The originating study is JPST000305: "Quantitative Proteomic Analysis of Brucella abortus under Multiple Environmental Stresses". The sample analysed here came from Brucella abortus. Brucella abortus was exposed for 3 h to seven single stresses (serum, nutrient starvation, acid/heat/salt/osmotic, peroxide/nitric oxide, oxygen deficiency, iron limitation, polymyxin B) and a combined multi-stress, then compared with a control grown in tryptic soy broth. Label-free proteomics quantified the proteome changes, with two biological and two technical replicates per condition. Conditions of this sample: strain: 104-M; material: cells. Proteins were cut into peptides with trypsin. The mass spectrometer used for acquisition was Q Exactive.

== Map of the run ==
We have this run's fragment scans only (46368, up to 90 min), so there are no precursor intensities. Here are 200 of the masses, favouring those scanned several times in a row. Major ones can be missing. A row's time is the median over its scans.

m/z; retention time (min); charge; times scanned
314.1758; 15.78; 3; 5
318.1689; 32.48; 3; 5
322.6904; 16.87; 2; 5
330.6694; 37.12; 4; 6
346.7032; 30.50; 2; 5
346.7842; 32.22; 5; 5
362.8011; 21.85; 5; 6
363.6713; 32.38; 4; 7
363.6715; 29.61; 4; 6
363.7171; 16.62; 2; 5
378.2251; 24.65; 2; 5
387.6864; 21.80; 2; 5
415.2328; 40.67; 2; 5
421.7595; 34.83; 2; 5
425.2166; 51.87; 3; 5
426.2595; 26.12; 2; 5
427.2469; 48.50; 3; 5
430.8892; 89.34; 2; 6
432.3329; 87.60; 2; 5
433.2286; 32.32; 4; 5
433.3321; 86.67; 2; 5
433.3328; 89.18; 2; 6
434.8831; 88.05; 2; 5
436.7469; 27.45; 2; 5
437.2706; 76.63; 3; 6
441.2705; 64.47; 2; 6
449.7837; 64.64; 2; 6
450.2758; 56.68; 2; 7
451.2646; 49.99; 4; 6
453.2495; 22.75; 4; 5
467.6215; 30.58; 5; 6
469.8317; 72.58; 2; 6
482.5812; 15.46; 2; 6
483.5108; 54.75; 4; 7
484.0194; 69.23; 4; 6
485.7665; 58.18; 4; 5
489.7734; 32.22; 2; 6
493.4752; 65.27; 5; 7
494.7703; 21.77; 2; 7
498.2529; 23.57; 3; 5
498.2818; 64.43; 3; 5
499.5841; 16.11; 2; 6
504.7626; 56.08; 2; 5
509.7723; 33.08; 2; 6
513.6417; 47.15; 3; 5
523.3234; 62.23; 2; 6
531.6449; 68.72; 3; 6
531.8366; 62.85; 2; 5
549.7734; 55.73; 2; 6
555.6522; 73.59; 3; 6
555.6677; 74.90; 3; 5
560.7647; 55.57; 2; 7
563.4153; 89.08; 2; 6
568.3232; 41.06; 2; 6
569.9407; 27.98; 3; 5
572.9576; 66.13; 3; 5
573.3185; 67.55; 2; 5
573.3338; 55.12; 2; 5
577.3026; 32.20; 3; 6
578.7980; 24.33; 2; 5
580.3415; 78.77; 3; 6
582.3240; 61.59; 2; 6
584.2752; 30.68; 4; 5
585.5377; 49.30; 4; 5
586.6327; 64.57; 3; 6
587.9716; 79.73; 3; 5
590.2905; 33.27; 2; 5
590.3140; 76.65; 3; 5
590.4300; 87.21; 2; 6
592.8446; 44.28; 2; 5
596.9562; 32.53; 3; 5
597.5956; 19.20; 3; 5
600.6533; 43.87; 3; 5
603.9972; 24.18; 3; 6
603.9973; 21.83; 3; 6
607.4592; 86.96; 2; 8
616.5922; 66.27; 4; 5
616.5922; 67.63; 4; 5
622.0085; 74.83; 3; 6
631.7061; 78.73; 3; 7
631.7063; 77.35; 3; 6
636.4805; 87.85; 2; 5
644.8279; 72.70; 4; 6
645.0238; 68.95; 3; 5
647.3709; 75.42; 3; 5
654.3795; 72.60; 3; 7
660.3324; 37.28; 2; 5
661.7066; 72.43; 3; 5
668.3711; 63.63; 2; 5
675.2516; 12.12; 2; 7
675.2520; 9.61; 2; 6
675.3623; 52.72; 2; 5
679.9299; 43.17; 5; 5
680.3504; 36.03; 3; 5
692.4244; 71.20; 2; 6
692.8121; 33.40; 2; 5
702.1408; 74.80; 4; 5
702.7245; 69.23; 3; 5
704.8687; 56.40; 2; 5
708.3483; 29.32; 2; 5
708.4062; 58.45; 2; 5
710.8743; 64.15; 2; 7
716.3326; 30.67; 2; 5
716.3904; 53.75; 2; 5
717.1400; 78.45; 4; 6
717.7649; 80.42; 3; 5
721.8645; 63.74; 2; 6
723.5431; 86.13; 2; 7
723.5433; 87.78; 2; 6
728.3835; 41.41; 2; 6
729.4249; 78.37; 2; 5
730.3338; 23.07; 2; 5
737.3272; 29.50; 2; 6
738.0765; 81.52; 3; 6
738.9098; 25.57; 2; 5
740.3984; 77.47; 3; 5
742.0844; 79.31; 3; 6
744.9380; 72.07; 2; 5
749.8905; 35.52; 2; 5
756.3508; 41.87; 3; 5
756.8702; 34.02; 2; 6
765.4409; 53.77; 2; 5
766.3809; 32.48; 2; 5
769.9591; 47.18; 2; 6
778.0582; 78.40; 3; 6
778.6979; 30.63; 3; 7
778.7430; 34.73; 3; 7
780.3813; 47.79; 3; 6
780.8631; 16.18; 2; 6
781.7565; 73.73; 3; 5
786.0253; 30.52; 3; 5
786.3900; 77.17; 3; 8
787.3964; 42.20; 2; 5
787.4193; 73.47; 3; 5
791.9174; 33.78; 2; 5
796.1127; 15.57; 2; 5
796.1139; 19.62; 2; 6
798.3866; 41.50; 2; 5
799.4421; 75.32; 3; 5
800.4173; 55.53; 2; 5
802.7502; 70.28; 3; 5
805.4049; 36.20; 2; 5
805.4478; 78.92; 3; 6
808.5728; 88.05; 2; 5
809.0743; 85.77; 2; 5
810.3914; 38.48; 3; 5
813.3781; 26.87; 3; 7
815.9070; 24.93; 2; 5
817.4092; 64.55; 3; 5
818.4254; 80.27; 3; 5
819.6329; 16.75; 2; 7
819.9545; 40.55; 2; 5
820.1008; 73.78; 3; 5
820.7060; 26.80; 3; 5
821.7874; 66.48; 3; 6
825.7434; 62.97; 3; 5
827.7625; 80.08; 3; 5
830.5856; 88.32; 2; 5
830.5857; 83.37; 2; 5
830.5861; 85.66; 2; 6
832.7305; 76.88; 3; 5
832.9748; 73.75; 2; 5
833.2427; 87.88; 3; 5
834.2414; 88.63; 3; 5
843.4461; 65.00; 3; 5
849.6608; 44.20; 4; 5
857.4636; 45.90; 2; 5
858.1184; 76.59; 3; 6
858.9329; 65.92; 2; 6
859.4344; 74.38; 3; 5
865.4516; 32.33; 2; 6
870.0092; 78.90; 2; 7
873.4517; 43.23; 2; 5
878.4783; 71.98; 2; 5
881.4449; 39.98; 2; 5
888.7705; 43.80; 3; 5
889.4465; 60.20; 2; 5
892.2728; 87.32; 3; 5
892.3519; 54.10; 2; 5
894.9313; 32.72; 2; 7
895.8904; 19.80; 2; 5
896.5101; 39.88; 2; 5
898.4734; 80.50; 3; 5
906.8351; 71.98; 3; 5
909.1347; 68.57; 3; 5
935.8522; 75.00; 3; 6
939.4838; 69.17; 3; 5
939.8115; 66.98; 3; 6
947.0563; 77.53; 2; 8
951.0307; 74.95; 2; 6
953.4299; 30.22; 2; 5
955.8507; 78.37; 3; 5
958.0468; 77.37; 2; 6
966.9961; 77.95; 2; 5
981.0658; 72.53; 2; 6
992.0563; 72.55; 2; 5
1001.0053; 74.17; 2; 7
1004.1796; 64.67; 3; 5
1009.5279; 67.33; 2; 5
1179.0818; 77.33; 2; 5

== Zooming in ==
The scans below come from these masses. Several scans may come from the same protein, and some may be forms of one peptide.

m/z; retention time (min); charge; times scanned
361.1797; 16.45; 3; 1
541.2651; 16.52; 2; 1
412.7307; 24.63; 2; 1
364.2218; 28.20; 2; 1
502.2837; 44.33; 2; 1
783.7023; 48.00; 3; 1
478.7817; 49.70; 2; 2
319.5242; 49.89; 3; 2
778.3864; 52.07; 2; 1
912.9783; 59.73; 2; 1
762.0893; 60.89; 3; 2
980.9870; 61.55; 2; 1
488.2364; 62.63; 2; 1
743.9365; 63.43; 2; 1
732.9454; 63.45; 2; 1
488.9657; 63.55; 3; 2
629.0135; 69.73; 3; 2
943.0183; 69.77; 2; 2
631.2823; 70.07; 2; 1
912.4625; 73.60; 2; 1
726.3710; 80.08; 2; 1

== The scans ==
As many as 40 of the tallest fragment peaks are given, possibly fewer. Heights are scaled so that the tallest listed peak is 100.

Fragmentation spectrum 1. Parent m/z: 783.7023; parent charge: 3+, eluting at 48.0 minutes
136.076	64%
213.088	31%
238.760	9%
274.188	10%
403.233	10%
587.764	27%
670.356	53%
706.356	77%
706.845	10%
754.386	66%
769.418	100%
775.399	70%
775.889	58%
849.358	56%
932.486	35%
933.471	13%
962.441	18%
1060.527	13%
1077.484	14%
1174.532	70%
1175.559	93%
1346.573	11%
Top hit: RAELAEVYAGDPDLSDEDEVR, 0.99
Protein: beta-N-acetylhexosaminidase (BruAb1_0891, Q57DM8)
Labelled peaks: imm Y = 136.076 | int(DP) = 213.088 | y2 = 274.188 | y3 = 403.233 | y10 2+ = 587.764 | b6 = 670.356 | b7 = 769.418 | y7 = 849.358 | b8 = 932.486 | y8 = 962.441 | b10 = 1060.527 | y9 = 1077.484 | y10 = 1174.532 | b11 = 1175.559 | y12 = 1346.573

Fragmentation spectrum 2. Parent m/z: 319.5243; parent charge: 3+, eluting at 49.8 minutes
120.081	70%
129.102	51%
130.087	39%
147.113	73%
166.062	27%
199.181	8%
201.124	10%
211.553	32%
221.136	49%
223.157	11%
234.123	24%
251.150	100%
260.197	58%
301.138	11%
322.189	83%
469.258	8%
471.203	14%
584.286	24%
Top hit: LHAFDLLK, 0.99
Protein: beta-N-acetylhexosaminidase (BruAb1_0891, Q57DM8)
Labelled peaks: imm F = 120.081 | y1-H2O = 129.102 | y1-NH3 = 130.087 | y1 = 147.113 | a2 = 223.157 | b2 = 251.150 | y2 = 260.197 | b3 = 322.189 | b4 = 469.258 | int(HAFD) = 471.203 | b5 = 584.286

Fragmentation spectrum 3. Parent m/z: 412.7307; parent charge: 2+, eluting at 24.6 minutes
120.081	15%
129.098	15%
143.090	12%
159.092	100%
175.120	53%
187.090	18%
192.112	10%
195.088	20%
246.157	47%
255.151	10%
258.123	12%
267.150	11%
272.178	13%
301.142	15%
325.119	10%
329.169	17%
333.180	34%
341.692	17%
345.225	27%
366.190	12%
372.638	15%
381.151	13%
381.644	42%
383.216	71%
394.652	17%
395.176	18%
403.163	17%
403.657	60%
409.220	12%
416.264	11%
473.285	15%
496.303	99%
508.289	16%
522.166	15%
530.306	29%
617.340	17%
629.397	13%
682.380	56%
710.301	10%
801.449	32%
Top hit: AAWLHAR, 0.99
Protein: beta-N-acetylhexosaminidase (BruAb1_0891, Q57DM8)
Labelled peaks: imm W = 159.092 | y1 = 175.120 | y2 = 246.157 | int(AW) = 258.123 | y5-NH3 2+ = 333.180 | y5 2+ = 341.692 | y3-NH3 = 366.190 | y3 = 383.216 | y4 = 496.303 | y5 = 682.380

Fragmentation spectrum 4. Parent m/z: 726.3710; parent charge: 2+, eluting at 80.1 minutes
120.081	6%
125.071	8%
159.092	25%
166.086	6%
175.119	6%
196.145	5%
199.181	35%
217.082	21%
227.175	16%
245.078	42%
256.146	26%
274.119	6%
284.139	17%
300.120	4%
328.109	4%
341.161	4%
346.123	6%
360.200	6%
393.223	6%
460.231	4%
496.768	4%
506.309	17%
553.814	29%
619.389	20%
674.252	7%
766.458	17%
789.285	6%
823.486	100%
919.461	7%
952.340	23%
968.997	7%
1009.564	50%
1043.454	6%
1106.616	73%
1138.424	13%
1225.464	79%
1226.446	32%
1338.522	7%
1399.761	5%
Top hit: DETPWGFILFAR, 0.99
Protein: beta-N-acetylhexosaminidase (BruAb1_0891, Q57DM8)
Labelled peaks: imm F = 120.081 | imm W = 159.092 | y1 = 175.119 | int(IL-CO) = 199.181 | a2 = 217.082 | int(IL) = 227.175 | b2 = 245.078 | int(PW-CO) = 256.146 | int(PW) = 284.139 | b3-H2O = 328.109 | int(PWG) = 341.161 | b3 = 346.123 | y3 = 393.223 | y8-NH3 2+ = 496.768 | y4 = 506.309 | y9 2+ = 553.814 | y5 = 619.389 | y6 = 766.458 | y7 = 823.486 | y8 = 1009.564 | y9 = 1106.616

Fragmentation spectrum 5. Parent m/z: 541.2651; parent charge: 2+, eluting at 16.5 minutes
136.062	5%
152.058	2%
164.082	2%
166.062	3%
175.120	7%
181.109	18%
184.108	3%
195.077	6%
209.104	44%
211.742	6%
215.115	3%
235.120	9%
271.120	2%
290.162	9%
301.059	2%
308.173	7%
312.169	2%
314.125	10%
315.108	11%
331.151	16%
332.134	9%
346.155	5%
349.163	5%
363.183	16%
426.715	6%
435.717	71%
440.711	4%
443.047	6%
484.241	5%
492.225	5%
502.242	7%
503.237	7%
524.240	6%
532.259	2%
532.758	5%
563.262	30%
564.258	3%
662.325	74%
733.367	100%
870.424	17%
Top hit: NPHAVAEMGR, 0.99
Protein: beta-N-acetylhexosaminidase (BruAb1_0891, Q57DM8)
Labelled peaks: y1 = 175.120 | int(HA-CO) = 181.109 | a2 = 184.108 | b2-NH3 = 195.077 | int(HA) = 209.104 | y2-NH3 = 215.115 | int(PH) = 235.120 | int(HAV) = 308.173 | b3-H2O = 331.151 | b3-NH3 = 332.134 | y3-NH3 = 346.155 | b3 = 349.163 | y3 = 363.183 | y8-H2O 2+ = 426.715 | y8 2+ = 435.717 | y9 2+ = 484.241 | y4 = 492.225 | b5-NH3 = 502.242 | precursor-H2O 2+ = 532.259 | precursor-NH3 2+ = 532.758 | y5 = 563.262 | y6 = 662.325 | y7 = 733.367 | y8 = 870.424

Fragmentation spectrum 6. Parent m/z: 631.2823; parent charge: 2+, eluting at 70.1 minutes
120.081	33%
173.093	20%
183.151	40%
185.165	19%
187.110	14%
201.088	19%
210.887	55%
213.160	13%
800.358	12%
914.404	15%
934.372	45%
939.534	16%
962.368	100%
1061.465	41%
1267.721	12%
Top hit: AEFNAMFEPIA with a sodium ion in place of a proton (+21.982 Da); the site is not settled, 0.40; anything else, 0.60
Protein: beta-N-acetylhexosaminidase (BruAb1_0891, Q57DM8), if the peptide is right
Labelled peaks: imm F = 120.081 | a2 = 173.093 | b2 = 201.088 | y7 = 800.358 | y8 = 914.404 | a8 = 934.372 | b8 = 962.368 | y9 = 1061.465

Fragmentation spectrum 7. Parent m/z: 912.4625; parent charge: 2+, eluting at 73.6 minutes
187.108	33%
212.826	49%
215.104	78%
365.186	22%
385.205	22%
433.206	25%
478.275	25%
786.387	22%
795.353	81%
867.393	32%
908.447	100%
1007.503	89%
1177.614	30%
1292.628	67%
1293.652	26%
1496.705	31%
Top hit: DVIGFDGLVISDDISMK, 0.99
Protein: beta-N-acetylhexosaminidase (BruAb1_0891, Q57DM8)
Labelled peaks: a2 = 187.108 | b2 = 215.104 | y3 = 365.186 | b4 = 385.205 | int(IGFD) = 433.206 | y4 = 478.275 | y7 = 795.353 | y8 = 908.447 | y9 = 1007.503 | y11 = 1177.614 | y12 = 1292.628 | y14 = 1496.705

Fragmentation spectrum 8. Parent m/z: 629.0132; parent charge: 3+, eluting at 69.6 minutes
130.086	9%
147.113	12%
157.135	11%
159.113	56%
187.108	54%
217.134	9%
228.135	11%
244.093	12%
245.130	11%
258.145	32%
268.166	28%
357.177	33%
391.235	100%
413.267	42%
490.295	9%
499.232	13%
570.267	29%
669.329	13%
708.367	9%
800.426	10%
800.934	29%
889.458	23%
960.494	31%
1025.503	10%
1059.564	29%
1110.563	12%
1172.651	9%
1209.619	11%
Top hit: VSVALNELVAHDFVPFK, 0.99
Protein: beta-N-acetylhexosaminidase (BruAb1_0891, Q57DM8)
Labelled peaks: y1-NH3 = 130.086 | y1 = 147.113 | a2 = 159.113 | b2 = 187.108 | int(PF-CO) = 217.134 | int(LN) = 228.135 | int(NE) = 244.093 | int(PF) = 245.130 | int(SVA) = 258.145 | b3-H2O = 268.166 | int(LNE) = 357.177 | y3 = 391.235 | int(HDFV) = 499.232 | y12 2+ = 708.367 | y14 2+ = 800.426 | y7 = 889.458 | y8 = 960.494 | y9 = 1059.564 | y10 = 1172.651

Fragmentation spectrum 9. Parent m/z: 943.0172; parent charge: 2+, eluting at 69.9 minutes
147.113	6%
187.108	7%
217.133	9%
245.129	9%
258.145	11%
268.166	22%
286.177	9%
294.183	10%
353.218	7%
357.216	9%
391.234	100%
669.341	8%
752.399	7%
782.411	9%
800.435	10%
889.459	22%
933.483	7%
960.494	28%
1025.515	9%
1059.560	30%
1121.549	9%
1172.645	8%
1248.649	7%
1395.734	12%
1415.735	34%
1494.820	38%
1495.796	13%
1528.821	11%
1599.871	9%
Same neutral mass as scan 8, at another charge and at about the same time. The peaks in common include that scan's b2, y1, y3, y7, y8, y9, y10 and y14 2+.
Top hit: VSVALNELVAHDFVPFK, 0.99
Protein: beta-N-acetylhexosaminidase (BruAb1_0891, Q57DM8)
Labelled peaks: y1 = 147.113 | b2 = 187.108 | int(PF-CO) = 217.133 | int(PF) = 245.129 | int(SVA) = 258.145 | b3-H2O = 268.166 | b3 = 286.177 | y2 = 294.183 | b4 = 357.216 | y3 = 391.234 | y6 = 752.399 | y14 2+ = 800.435 | y7 = 889.459 | y8 = 960.494 | y9 = 1059.560 | y10 = 1172.645 | b12 = 1248.649 | b13 = 1395.734 | y12 = 1415.735 | b14 = 1494.820 | y13 = 1528.821 | y14 = 1599.871

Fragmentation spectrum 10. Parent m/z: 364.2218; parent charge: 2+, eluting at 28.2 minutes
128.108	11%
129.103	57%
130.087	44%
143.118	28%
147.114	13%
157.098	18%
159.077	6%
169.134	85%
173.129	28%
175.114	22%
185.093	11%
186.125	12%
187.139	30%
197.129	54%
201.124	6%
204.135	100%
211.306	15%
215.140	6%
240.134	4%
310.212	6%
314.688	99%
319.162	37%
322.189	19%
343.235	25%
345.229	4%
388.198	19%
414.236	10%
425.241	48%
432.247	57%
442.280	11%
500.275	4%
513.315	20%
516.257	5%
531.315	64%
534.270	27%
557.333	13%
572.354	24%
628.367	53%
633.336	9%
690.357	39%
Top hit: VPVLDGK, 0.99
Protein: beta-N-acetylhexosaminidase (BruAb1_0891, Q57DM8)
Labelled peaks: y1-H2O = 129.103 | y1-NH3 = 130.087 | y1 = 147.114 | a2 = 169.134 | y2-H2O = 186.125 | b2 = 197.129 | y2 = 204.135 | int(PVL) = 310.212 | y6 2+ = 314.688 | y3 = 319.162 | y4-H2O = 414.236 | int(PVLD) = 425.241 | y4 = 432.247 | y5 = 531.315 | y6 = 628.367

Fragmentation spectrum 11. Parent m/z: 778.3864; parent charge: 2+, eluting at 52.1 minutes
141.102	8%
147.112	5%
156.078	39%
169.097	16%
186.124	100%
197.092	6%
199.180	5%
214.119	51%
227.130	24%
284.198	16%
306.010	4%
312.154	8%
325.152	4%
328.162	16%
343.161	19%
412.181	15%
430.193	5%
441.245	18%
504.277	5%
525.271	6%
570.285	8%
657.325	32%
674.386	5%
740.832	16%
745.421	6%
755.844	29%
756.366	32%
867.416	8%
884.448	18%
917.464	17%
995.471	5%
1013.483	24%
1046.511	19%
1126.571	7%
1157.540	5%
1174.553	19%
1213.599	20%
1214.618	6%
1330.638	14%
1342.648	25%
Top hit: NVESLEQVSELTAH, 0.99
Protein: beta-N-acetylhexosaminidase (BruAb1_0891, Q57DM8)
Labelled peaks: y1 = 156.078 | a2 = 186.124 | b2-NH3 = 197.092 | b2 = 214.119 | b3-H2O = 325.152 | y3 = 328.162 | b3 = 343.161 | b4-H2O = 412.181 | b4 = 430.193 | y4 = 441.245 | b5-H2O = 525.271 | y5 = 570.285 | y6 = 657.325 | y8-NH3 = 867.416 | y8 = 884.448 | y9-H2O = 995.471 | y9 = 1013.483 | y10 = 1126.571 | y11 = 1213.599 | y12 = 1342.648

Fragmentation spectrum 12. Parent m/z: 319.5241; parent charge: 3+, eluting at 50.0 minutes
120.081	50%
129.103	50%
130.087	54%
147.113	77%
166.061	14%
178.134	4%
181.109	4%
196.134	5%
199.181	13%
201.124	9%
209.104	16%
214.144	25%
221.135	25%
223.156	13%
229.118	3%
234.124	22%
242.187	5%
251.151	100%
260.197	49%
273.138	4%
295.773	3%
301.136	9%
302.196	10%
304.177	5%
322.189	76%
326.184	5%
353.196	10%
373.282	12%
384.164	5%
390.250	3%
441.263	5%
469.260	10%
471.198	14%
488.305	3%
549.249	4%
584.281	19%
The same precursor as scan 2 and at about the same time. Recurring here: scan 2's b2, b3, b4, b5, y1 and y2.
Top hit: LHAFDLLK, 0.99
Protein: beta-N-acetylhexosaminidase (BruAb1_0891, Q57DM8)
Labelled peaks: imm F = 120.081 | y1-H2O = 129.103 | y1-NH3 = 130.087 | y1 = 147.113 | int(HA-CO) = 181.109 | int(DL-CO) = 201.124 | int(HA) = 209.104 | a2 = 223.156 | int(DL) = 229.118 | y2-H2O = 242.187 | b2 = 251.151 | y2 = 260.197 | b3-H2O = 304.177 | b3 = 322.189 | y3 = 373.282 | a4 = 441.263 | b4 = 469.260 | int(HAFD) = 471.198 | y4 = 488.305 | b5 = 584.281

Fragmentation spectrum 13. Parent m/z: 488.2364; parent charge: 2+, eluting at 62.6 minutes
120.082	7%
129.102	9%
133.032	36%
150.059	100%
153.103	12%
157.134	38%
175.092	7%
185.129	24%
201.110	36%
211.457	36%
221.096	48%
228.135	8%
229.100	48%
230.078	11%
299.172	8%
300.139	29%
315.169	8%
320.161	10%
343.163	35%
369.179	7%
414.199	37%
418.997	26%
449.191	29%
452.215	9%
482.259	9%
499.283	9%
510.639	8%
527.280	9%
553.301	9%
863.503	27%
Top hit: ALNDLPMAM, 0.99
Protein: beta-N-acetylhexosaminidase (BruAb1_0891, Q57DM8)
Labelled peaks: y1 = 150.059 | a2 = 157.134 | b2 = 185.129 | y2 = 221.096 | int(LN) = 228.135 | int(PM) = 229.100 | int(ND) = 230.078 | b3 = 299.172 | int(PMA) = 300.139 | int(LND) = 343.163 | b4 = 414.199 | y4 = 449.191 | b5 = 527.280

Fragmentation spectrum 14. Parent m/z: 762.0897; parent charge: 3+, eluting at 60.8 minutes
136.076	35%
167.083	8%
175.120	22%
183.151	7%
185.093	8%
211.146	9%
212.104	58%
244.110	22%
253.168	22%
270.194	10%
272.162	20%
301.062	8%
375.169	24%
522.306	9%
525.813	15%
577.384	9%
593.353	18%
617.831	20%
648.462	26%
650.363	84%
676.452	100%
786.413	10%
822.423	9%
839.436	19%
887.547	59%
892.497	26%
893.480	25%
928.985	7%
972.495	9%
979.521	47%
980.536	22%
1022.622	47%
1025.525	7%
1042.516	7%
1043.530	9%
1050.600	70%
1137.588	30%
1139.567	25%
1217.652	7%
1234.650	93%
Top hit: LRPPLVPNYPSASEIGAIYAR, 0.99
Protein: beta-N-acetylhexosaminidase (BruAb1_0891, Q57DM8)
Labelled peaks: imm Y = 136.076 | int(PS-H2O) = 167.083 | y1 = 175.120 | int(PL-CO) = 183.151 | int(PS) = 185.093 | int(PL) = 211.146 | int(PN) = 212.104 | b2-NH3 = 253.168 | b2 = 270.194 | int(PNY) = 375.169 | y4 = 522.306 | b9 2+ = 525.813 | b5 = 577.384 | y12 2+ = 617.831 | a6 = 648.462 | y6 = 650.363 | b6 = 676.452 | b8 = 887.547 | y8 = 892.497 | y9 = 979.521 | a9 = 1022.622 | b9 = 1050.600 | y11 = 1137.588 | b11-NH3 = 1217.652 | y12 = 1234.650

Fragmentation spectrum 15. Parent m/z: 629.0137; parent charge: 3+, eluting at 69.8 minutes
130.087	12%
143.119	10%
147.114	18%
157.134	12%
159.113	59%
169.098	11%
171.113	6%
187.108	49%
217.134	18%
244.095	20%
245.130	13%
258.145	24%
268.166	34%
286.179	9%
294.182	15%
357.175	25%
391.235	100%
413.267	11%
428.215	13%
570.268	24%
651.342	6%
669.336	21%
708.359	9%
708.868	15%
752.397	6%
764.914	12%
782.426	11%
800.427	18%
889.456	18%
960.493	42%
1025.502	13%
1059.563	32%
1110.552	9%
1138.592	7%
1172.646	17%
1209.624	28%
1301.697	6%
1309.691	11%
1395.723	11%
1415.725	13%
Same neutral mass as scan 9, in a different charge state and at about the same time. Recurring here: scan 9's y3, y6, y7, y8, y9, y10, y12 and y14 2+.
Top hit: VSVALNELVAHDFVPFK, 0.99
Protein: beta-N-acetylhexosaminidase (BruAb1_0891, Q57DM8)
Labelled peaks: y1-NH3 = 130.087 | int(VA-CO) = 143.119 | y1 = 147.114 | a2 = 159.113 | b2-H2O = 169.098 | int(VA) = 171.113 | b2 = 187.108 | int(PF-CO) = 217.134 | int(NE) = 244.095 | int(PF) = 245.130 | int(SVA) = 258.145 | b3-H2O = 268.166 | b3 = 286.179 | y2 = 294.182 | int(LNE) = 357.175 | y3 = 391.235 | int(ALNE) = 428.215 | y11 2+ = 651.342 | y12 2+ = 708.359 | y6 = 752.397 | y13 2+ = 764.914 | y14 2+ = 800.427 | y7 = 889.456 | y8 = 960.493 | y9 = 1059.563 | y10 = 1172.646 | y11 = 1301.697 | b13 = 1395.723 | y12 = 1415.725

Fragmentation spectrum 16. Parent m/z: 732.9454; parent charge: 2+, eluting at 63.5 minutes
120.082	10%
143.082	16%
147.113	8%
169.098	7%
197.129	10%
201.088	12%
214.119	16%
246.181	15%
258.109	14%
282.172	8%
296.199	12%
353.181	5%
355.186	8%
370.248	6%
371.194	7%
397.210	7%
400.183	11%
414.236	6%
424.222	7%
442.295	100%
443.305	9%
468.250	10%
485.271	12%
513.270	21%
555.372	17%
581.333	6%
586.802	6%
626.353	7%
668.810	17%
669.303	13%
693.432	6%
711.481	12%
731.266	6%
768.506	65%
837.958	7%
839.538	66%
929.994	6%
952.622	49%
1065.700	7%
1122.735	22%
Top hit: AAAEGLLAGGVLPVVK, 0.99
Protein: beta-N-acetylhexosaminidase (BruAb1_0891, Q57DM8)
Labelled peaks: b2 = 143.082 | y1 = 147.113 | int(PV) = 197.129 | int(AE) = 201.088 | b3 = 214.119 | y2 = 246.181 | int(AEG) = 258.109 | int(PVV) = 296.199 | int(AEGL) = 371.194 | b5 = 400.183 | y4 = 442.295 | a6 = 485.271 | b6 = 513.270 | b7 = 626.353 | y7 = 711.481 | y8 = 768.506 | y9 = 839.538 | y10 = 952.622 | y11 = 1065.700 | y12 = 1122.735

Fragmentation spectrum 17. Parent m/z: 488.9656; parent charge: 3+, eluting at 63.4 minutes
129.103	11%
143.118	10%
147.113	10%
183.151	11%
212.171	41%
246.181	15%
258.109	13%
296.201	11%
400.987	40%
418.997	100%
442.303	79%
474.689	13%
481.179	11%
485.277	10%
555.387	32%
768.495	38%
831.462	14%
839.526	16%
Same neutral mass as scan 16, at another charge and at about the same time. Recurring here: that scan's y1, y2, y4, y8 and y9.
Top hit: AAAEGLLAGGVLPVVK, 0.90
Protein: beta-N-acetylhexosaminidase (BruAb1_0891, Q57DM8)
Labelled peaks: y1-H2O = 129.103 | y1 = 147.113 | y2 = 246.181 | int(AEG) = 258.109 | y4 = 442.303 | y5 = 555.387 | y8 = 768.495 | y9 = 839.526

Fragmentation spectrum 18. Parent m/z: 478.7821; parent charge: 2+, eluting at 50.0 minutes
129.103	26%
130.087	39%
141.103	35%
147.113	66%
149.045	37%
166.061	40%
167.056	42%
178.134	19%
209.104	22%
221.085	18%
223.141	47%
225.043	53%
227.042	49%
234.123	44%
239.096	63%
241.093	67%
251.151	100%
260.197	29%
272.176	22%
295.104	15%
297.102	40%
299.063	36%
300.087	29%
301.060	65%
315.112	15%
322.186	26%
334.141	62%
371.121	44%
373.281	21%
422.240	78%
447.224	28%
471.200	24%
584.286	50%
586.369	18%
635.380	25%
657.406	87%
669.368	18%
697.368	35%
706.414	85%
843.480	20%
The same neutral mass as scan 12, at another charge and at about the same time. Shared peaks include that scan's b2, b3, b5, y1, y2 and y3.
Top hit: LHAFDLLK, 0.99
Protein: beta-N-acetylhexosaminidase (BruAb1_0891, Q57DM8)
Labelled peaks: y1-H2O = 129.103 | y1-NH3 = 130.087 | y1 = 147.113 | b2 = 251.151 | y2 = 260.197 | b3 = 322.186 | int(AFD) = 334.141 | y3 = 373.281 | y7 2+ = 422.240 | int(AFDL) = 447.224 | int(HAFD) = 471.200 | b5 = 584.286 | y5 = 635.380 | b6 = 697.368 | y6 = 706.414 | y7 = 843.480

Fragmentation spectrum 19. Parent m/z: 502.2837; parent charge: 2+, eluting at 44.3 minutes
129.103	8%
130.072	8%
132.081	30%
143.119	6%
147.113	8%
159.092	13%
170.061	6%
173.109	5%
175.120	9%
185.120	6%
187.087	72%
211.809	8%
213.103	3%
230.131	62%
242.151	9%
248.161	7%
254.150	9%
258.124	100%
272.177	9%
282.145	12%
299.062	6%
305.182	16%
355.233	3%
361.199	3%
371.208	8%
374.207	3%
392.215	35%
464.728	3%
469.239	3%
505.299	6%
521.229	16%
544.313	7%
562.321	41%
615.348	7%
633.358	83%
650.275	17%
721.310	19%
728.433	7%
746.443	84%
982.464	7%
Top hit: AWIAGISGTK, 0.99
Protein: beta-N-acetylhexosaminidase (BruAb1_0891, Q57DM8)
Labelled peaks: y1-H2O = 129.103 | y1 = 147.113 | imm W = 159.092 | a2 = 230.131 | int(IAG) = 242.151 | y2 = 248.161 | b2 = 258.124 | y3 = 305.182 | int(IAGI) = 355.233 | b3 = 371.208 | y4-H2O = 374.207 | y4 = 392.215 | y5 = 505.299 | y6-H2O = 544.313 | y6 = 562.321 | y7-H2O = 615.348 | y7 = 633.358 | y8-H2O = 728.433 | y8 = 746.443

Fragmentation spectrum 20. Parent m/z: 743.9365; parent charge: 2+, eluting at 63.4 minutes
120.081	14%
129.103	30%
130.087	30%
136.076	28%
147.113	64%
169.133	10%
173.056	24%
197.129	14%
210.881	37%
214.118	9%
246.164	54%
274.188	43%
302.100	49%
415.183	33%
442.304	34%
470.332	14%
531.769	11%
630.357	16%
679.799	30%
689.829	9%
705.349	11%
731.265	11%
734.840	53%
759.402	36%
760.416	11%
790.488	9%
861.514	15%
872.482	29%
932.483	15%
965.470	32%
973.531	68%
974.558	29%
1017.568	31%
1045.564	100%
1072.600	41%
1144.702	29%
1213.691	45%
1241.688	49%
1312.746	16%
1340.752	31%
Top hit: unidentified

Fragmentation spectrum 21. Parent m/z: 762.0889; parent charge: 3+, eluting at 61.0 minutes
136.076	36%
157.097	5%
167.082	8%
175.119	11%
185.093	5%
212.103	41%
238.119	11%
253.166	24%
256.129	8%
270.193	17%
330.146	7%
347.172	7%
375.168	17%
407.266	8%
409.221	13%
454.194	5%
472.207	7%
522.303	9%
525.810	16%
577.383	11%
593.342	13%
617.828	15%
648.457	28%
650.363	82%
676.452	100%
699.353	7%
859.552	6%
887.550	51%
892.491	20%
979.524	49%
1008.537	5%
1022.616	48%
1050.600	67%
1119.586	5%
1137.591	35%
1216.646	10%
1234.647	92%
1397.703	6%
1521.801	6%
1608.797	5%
The same precursor as scan 14 and at about the same time. Recurring here: scan 14's y1, y4, y6, y8, y9, y11, y12 and y12 2+.
Top hit: LRPPLVPNYPSASEIGAIYAR, 0.99
Protein: beta-N-acetylhexosaminidase (BruAb1_0891, Q57DM8)
Labelled peaks: imm Y = 136.076 | int(PS-CO) = 157.097 | int(PS-H2O) = 167.082 | y1 = 175.119 | int(PS) = 185.093 | int(PN) = 212.103 | int(PSA-H2O) = 238.119 | b2-NH3 = 253.166 | int(PSA) = 256.129 | b2 = 270.193 | int(PNY) = 375.168 | int(PPLV) = 407.266 | y3 = 409.221 | int(PSASE) = 472.207 | y4 = 522.303 | b9 2+ = 525.810 | b5 = 577.383 | y5 = 593.342 | y12 2+ = 617.828 | a6 = 648.457 | y6 = 650.363 | b6 = 676.452 | y13 2+ = 699.353 | a8 = 859.552 | b8 = 887.550 | y8 = 892.491 | y9 = 979.524 | y11-H2O = 1119.586 | y11 = 1137.591 | y12-H2O = 1216.646 | y12 = 1234.647 | y13 = 1397.703 | b14 = 1521.801 | y15 = 1608.797

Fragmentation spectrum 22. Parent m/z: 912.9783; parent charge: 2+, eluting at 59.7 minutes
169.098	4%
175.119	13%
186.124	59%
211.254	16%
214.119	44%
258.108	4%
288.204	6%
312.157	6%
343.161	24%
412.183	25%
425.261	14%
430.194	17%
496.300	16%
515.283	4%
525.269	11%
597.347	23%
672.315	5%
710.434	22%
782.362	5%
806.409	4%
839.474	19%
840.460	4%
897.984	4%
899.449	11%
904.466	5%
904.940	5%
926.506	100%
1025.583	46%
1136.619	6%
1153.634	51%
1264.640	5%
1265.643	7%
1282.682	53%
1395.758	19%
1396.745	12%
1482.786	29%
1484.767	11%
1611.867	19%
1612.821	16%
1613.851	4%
Relative to scan 11, this peptide measures about 269.18 Da heavier. The peaks in common include scan 11's b2, b3 and b4. Moved by the same mass: scan 11's y1 to 425.261 (y3 here), y3 to 597.347 (y5 here), y4 to 710.434 (y6 here), y5 to 839.474 (y7 here), y6 to 926.506 (y8 here).
Top hit: NVESLEQVSELTAHLR, 0.99
Protein: beta-N-acetylhexosaminidase (BruAb1_0891, Q57DM8)
Labelled peaks: y1 = 175.119 | a2 = 186.124 | b2 = 214.119 | int(EQ) = 258.108 | y2 = 288.204 | b3 = 343.161 | b4-H2O = 412.183 | y3 = 425.261 | b4 = 430.194 | y4 = 496.300 | b5-H2O = 525.269 | y5 = 597.347 | b6 = 672.315 | y6 = 710.434 | b7-H2O = 782.362 | y7 = 839.474 | b8 = 899.449 | precursor-NH3 2+ = 904.466 | y8 = 926.506 | y9 = 1025.583 | y10-NH3 = 1136.619 | y10 = 1153.634 | y11-NH3 = 1265.643 | y11 = 1282.682 | y12 = 1395.758 | y13 = 1482.786

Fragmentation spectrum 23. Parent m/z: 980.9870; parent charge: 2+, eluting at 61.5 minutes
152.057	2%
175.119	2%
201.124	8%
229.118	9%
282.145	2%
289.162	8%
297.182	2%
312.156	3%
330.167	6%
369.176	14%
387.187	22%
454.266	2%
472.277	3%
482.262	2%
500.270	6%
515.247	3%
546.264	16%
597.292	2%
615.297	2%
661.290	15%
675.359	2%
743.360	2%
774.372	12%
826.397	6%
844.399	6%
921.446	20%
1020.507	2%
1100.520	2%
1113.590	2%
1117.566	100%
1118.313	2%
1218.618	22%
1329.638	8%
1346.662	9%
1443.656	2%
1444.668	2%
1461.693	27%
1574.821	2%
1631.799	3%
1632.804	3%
Top hit: DLTGLDQTPVFIDQEGGR, 0.99
Protein: beta-N-acetylhexosaminidase (BruAb1_0891, Q57DM8)
Labelled peaks: y1 = 175.119 | a2 = 201.124 | b2 = 229.118 | y3 = 289.162 | b3-H2O = 312.156 | b3 = 330.167 | b4-H2O = 369.176 | b4 = 387.187 | a5 = 472.277 | b5-H2O = 482.262 | b5 = 500.270 | y5 = 546.264 | b6-H2O = 597.292 | b6 = 615.297 | y6 = 661.290 | b7 = 743.360 | y7 = 774.372 | b8-H2O = 826.397 | b8 = 844.399 | y8 = 921.446 | y9 = 1020.507 | y10-NH3 = 1100.520 | y10 = 1117.566 | y11 = 1218.618 | y12-NH3 = 1329.638 | y12 = 1346.662 | y13-NH3 = 1444.668 | y13 = 1461.693 | y15 = 1631.799 | y15 iso1 = 1632.804

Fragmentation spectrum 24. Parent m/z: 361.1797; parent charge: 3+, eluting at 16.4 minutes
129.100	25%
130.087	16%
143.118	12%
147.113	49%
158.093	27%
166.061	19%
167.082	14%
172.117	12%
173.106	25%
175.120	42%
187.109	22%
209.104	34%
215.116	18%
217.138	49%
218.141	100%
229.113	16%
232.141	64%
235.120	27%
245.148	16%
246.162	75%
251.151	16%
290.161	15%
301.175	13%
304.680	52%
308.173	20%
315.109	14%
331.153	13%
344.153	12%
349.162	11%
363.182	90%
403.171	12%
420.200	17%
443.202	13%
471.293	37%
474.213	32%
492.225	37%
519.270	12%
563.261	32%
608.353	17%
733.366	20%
Same neutral mass as scan 5, in a different charge state and at about the same time. Shared peaks include that scan's b3, y1, y3, y4, y5 and y7.
Top hit: NPHAVAEMGR, 0.99
Protein: beta-N-acetylhexosaminidase (BruAb1_0891, Q57DM8)
Labelled peaks: y1-NH3 = 158.093 | y1 = 175.120 | y2-NH3 = 215.116 | y2 = 232.141 | int(HAV) = 308.173 | b3-H2O = 331.153 | b3 = 349.162 | y3 = 363.182 | b4-NH3 = 403.171 | b4 = 420.200 | y4-H2O = 474.213 | y4 = 492.225 | b5 = 519.270 | y5 = 563.261 | y7 = 733.366

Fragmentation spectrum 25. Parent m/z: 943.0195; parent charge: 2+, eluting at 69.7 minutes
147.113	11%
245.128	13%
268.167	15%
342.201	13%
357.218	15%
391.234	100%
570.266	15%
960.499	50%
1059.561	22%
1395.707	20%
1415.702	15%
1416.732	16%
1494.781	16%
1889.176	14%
The same precursor as scan 9 and at about the same time. Shared peaks include scan 9's b4, b13, y1, y3, y8 and y9.
Top hit: VSVALNELVAHDFVPFK, 0.90
Protein: beta-N-acetylhexosaminidase (BruAb1_0891, Q57DM8)
Labelled peaks: y1 = 147.113 | int(PF) = 245.128 | b3-H2O = 268.167 | int(ELV) = 342.201 | b4 = 357.218 | y3 = 391.234 | y8 = 960.499 | y9 = 1059.561 | b13 = 1395.707 | b14 = 1494.781

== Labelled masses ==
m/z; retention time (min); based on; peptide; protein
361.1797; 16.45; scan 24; NPHAVAEMGR; beta-N-acetylhexosaminidase (Q57DM8)
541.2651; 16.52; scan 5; NPHAVAEMGR; beta-N-acetylhexosaminidase (Q57DM8)
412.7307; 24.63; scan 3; AAWLHAR; beta-N-acetylhexosaminidase (Q57DM8)
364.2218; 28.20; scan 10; VPVLDGK; beta-N-acetylhexosaminidase (Q57DM8)
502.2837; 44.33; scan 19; AWIAGISGTK; beta-N-acetylhexosaminidase (Q57DM8)
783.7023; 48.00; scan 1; RAELAEVYAGDPDLSDEDEVR; beta-N-acetylhexosaminidase (Q57DM8)
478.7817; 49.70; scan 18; LHAFDLLK; beta-N-acetylhexosaminidase (Q57DM8)
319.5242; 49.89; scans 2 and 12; LHAFDLLK; beta-N-acetylhexosaminidase (Q57DM8)
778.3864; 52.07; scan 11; NVESLEQVSELTAH; beta-N-acetylhexosaminidase (Q57DM8)
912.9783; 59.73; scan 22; NVESLEQVSELTAHLR; beta-N-acetylhexosaminidase (Q57DM8)
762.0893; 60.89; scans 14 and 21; LRPPLVPNYPSASEIGAIYAR; beta-N-acetylhexosaminidase (Q57DM8)
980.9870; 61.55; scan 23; DLTGLDQTPVFIDQEGGR; beta-N-acetylhexosaminidase (Q57DM8)
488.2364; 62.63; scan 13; ALNDLPMAM; beta-N-acetylhexosaminidase (Q57DM8)
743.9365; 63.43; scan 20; unlabelled; -
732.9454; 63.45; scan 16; AAAEGLLAGGVLPVVK; beta-N-acetylhexosaminidase (Q57DM8)
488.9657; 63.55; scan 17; AAAEGLLAGGVLPVVK; beta-N-acetylhexosaminidase (Q57DM8)
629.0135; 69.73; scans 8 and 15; VSVALNELVAHDFVPFK; beta-N-acetylhexosaminidase (Q57DM8)
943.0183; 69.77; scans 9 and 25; VSVALNELVAHDFVPFK; beta-N-acetylhexosaminidase (Q57DM8)
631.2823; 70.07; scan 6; AEFNAMFEPIA and a sodium ion in place of a proton (+21.982 Da), position not fixed by the fragments (only a guess); beta-N-acetylhexosaminidase (Q57DM8), if the peptide is right
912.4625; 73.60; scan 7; DVIGFDGLVISDDISMK; beta-N-acetylhexosaminidase (Q57DM8)
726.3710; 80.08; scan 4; DETPWGFILFAR; beta-N-acetylhexosaminidase (Q57DM8)

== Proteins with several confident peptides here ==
- Scans 1, 2, 3, 4, 5, 7, 8, 9, 10, 11, 12, 13, 14, 15, 16, 17, 18, 19, 21, 22, 23, 24 and 25: 15 peptides of beta-N-acetylhexosaminidase (BruAb1_0891, Q57DM8). These scans cover residues 6-15, 26-71, 75-95, 103-117, 147-172, 191-216, 244-260, 298-304 and 308-328 of its 339 residues. Scan 6 may belong here too.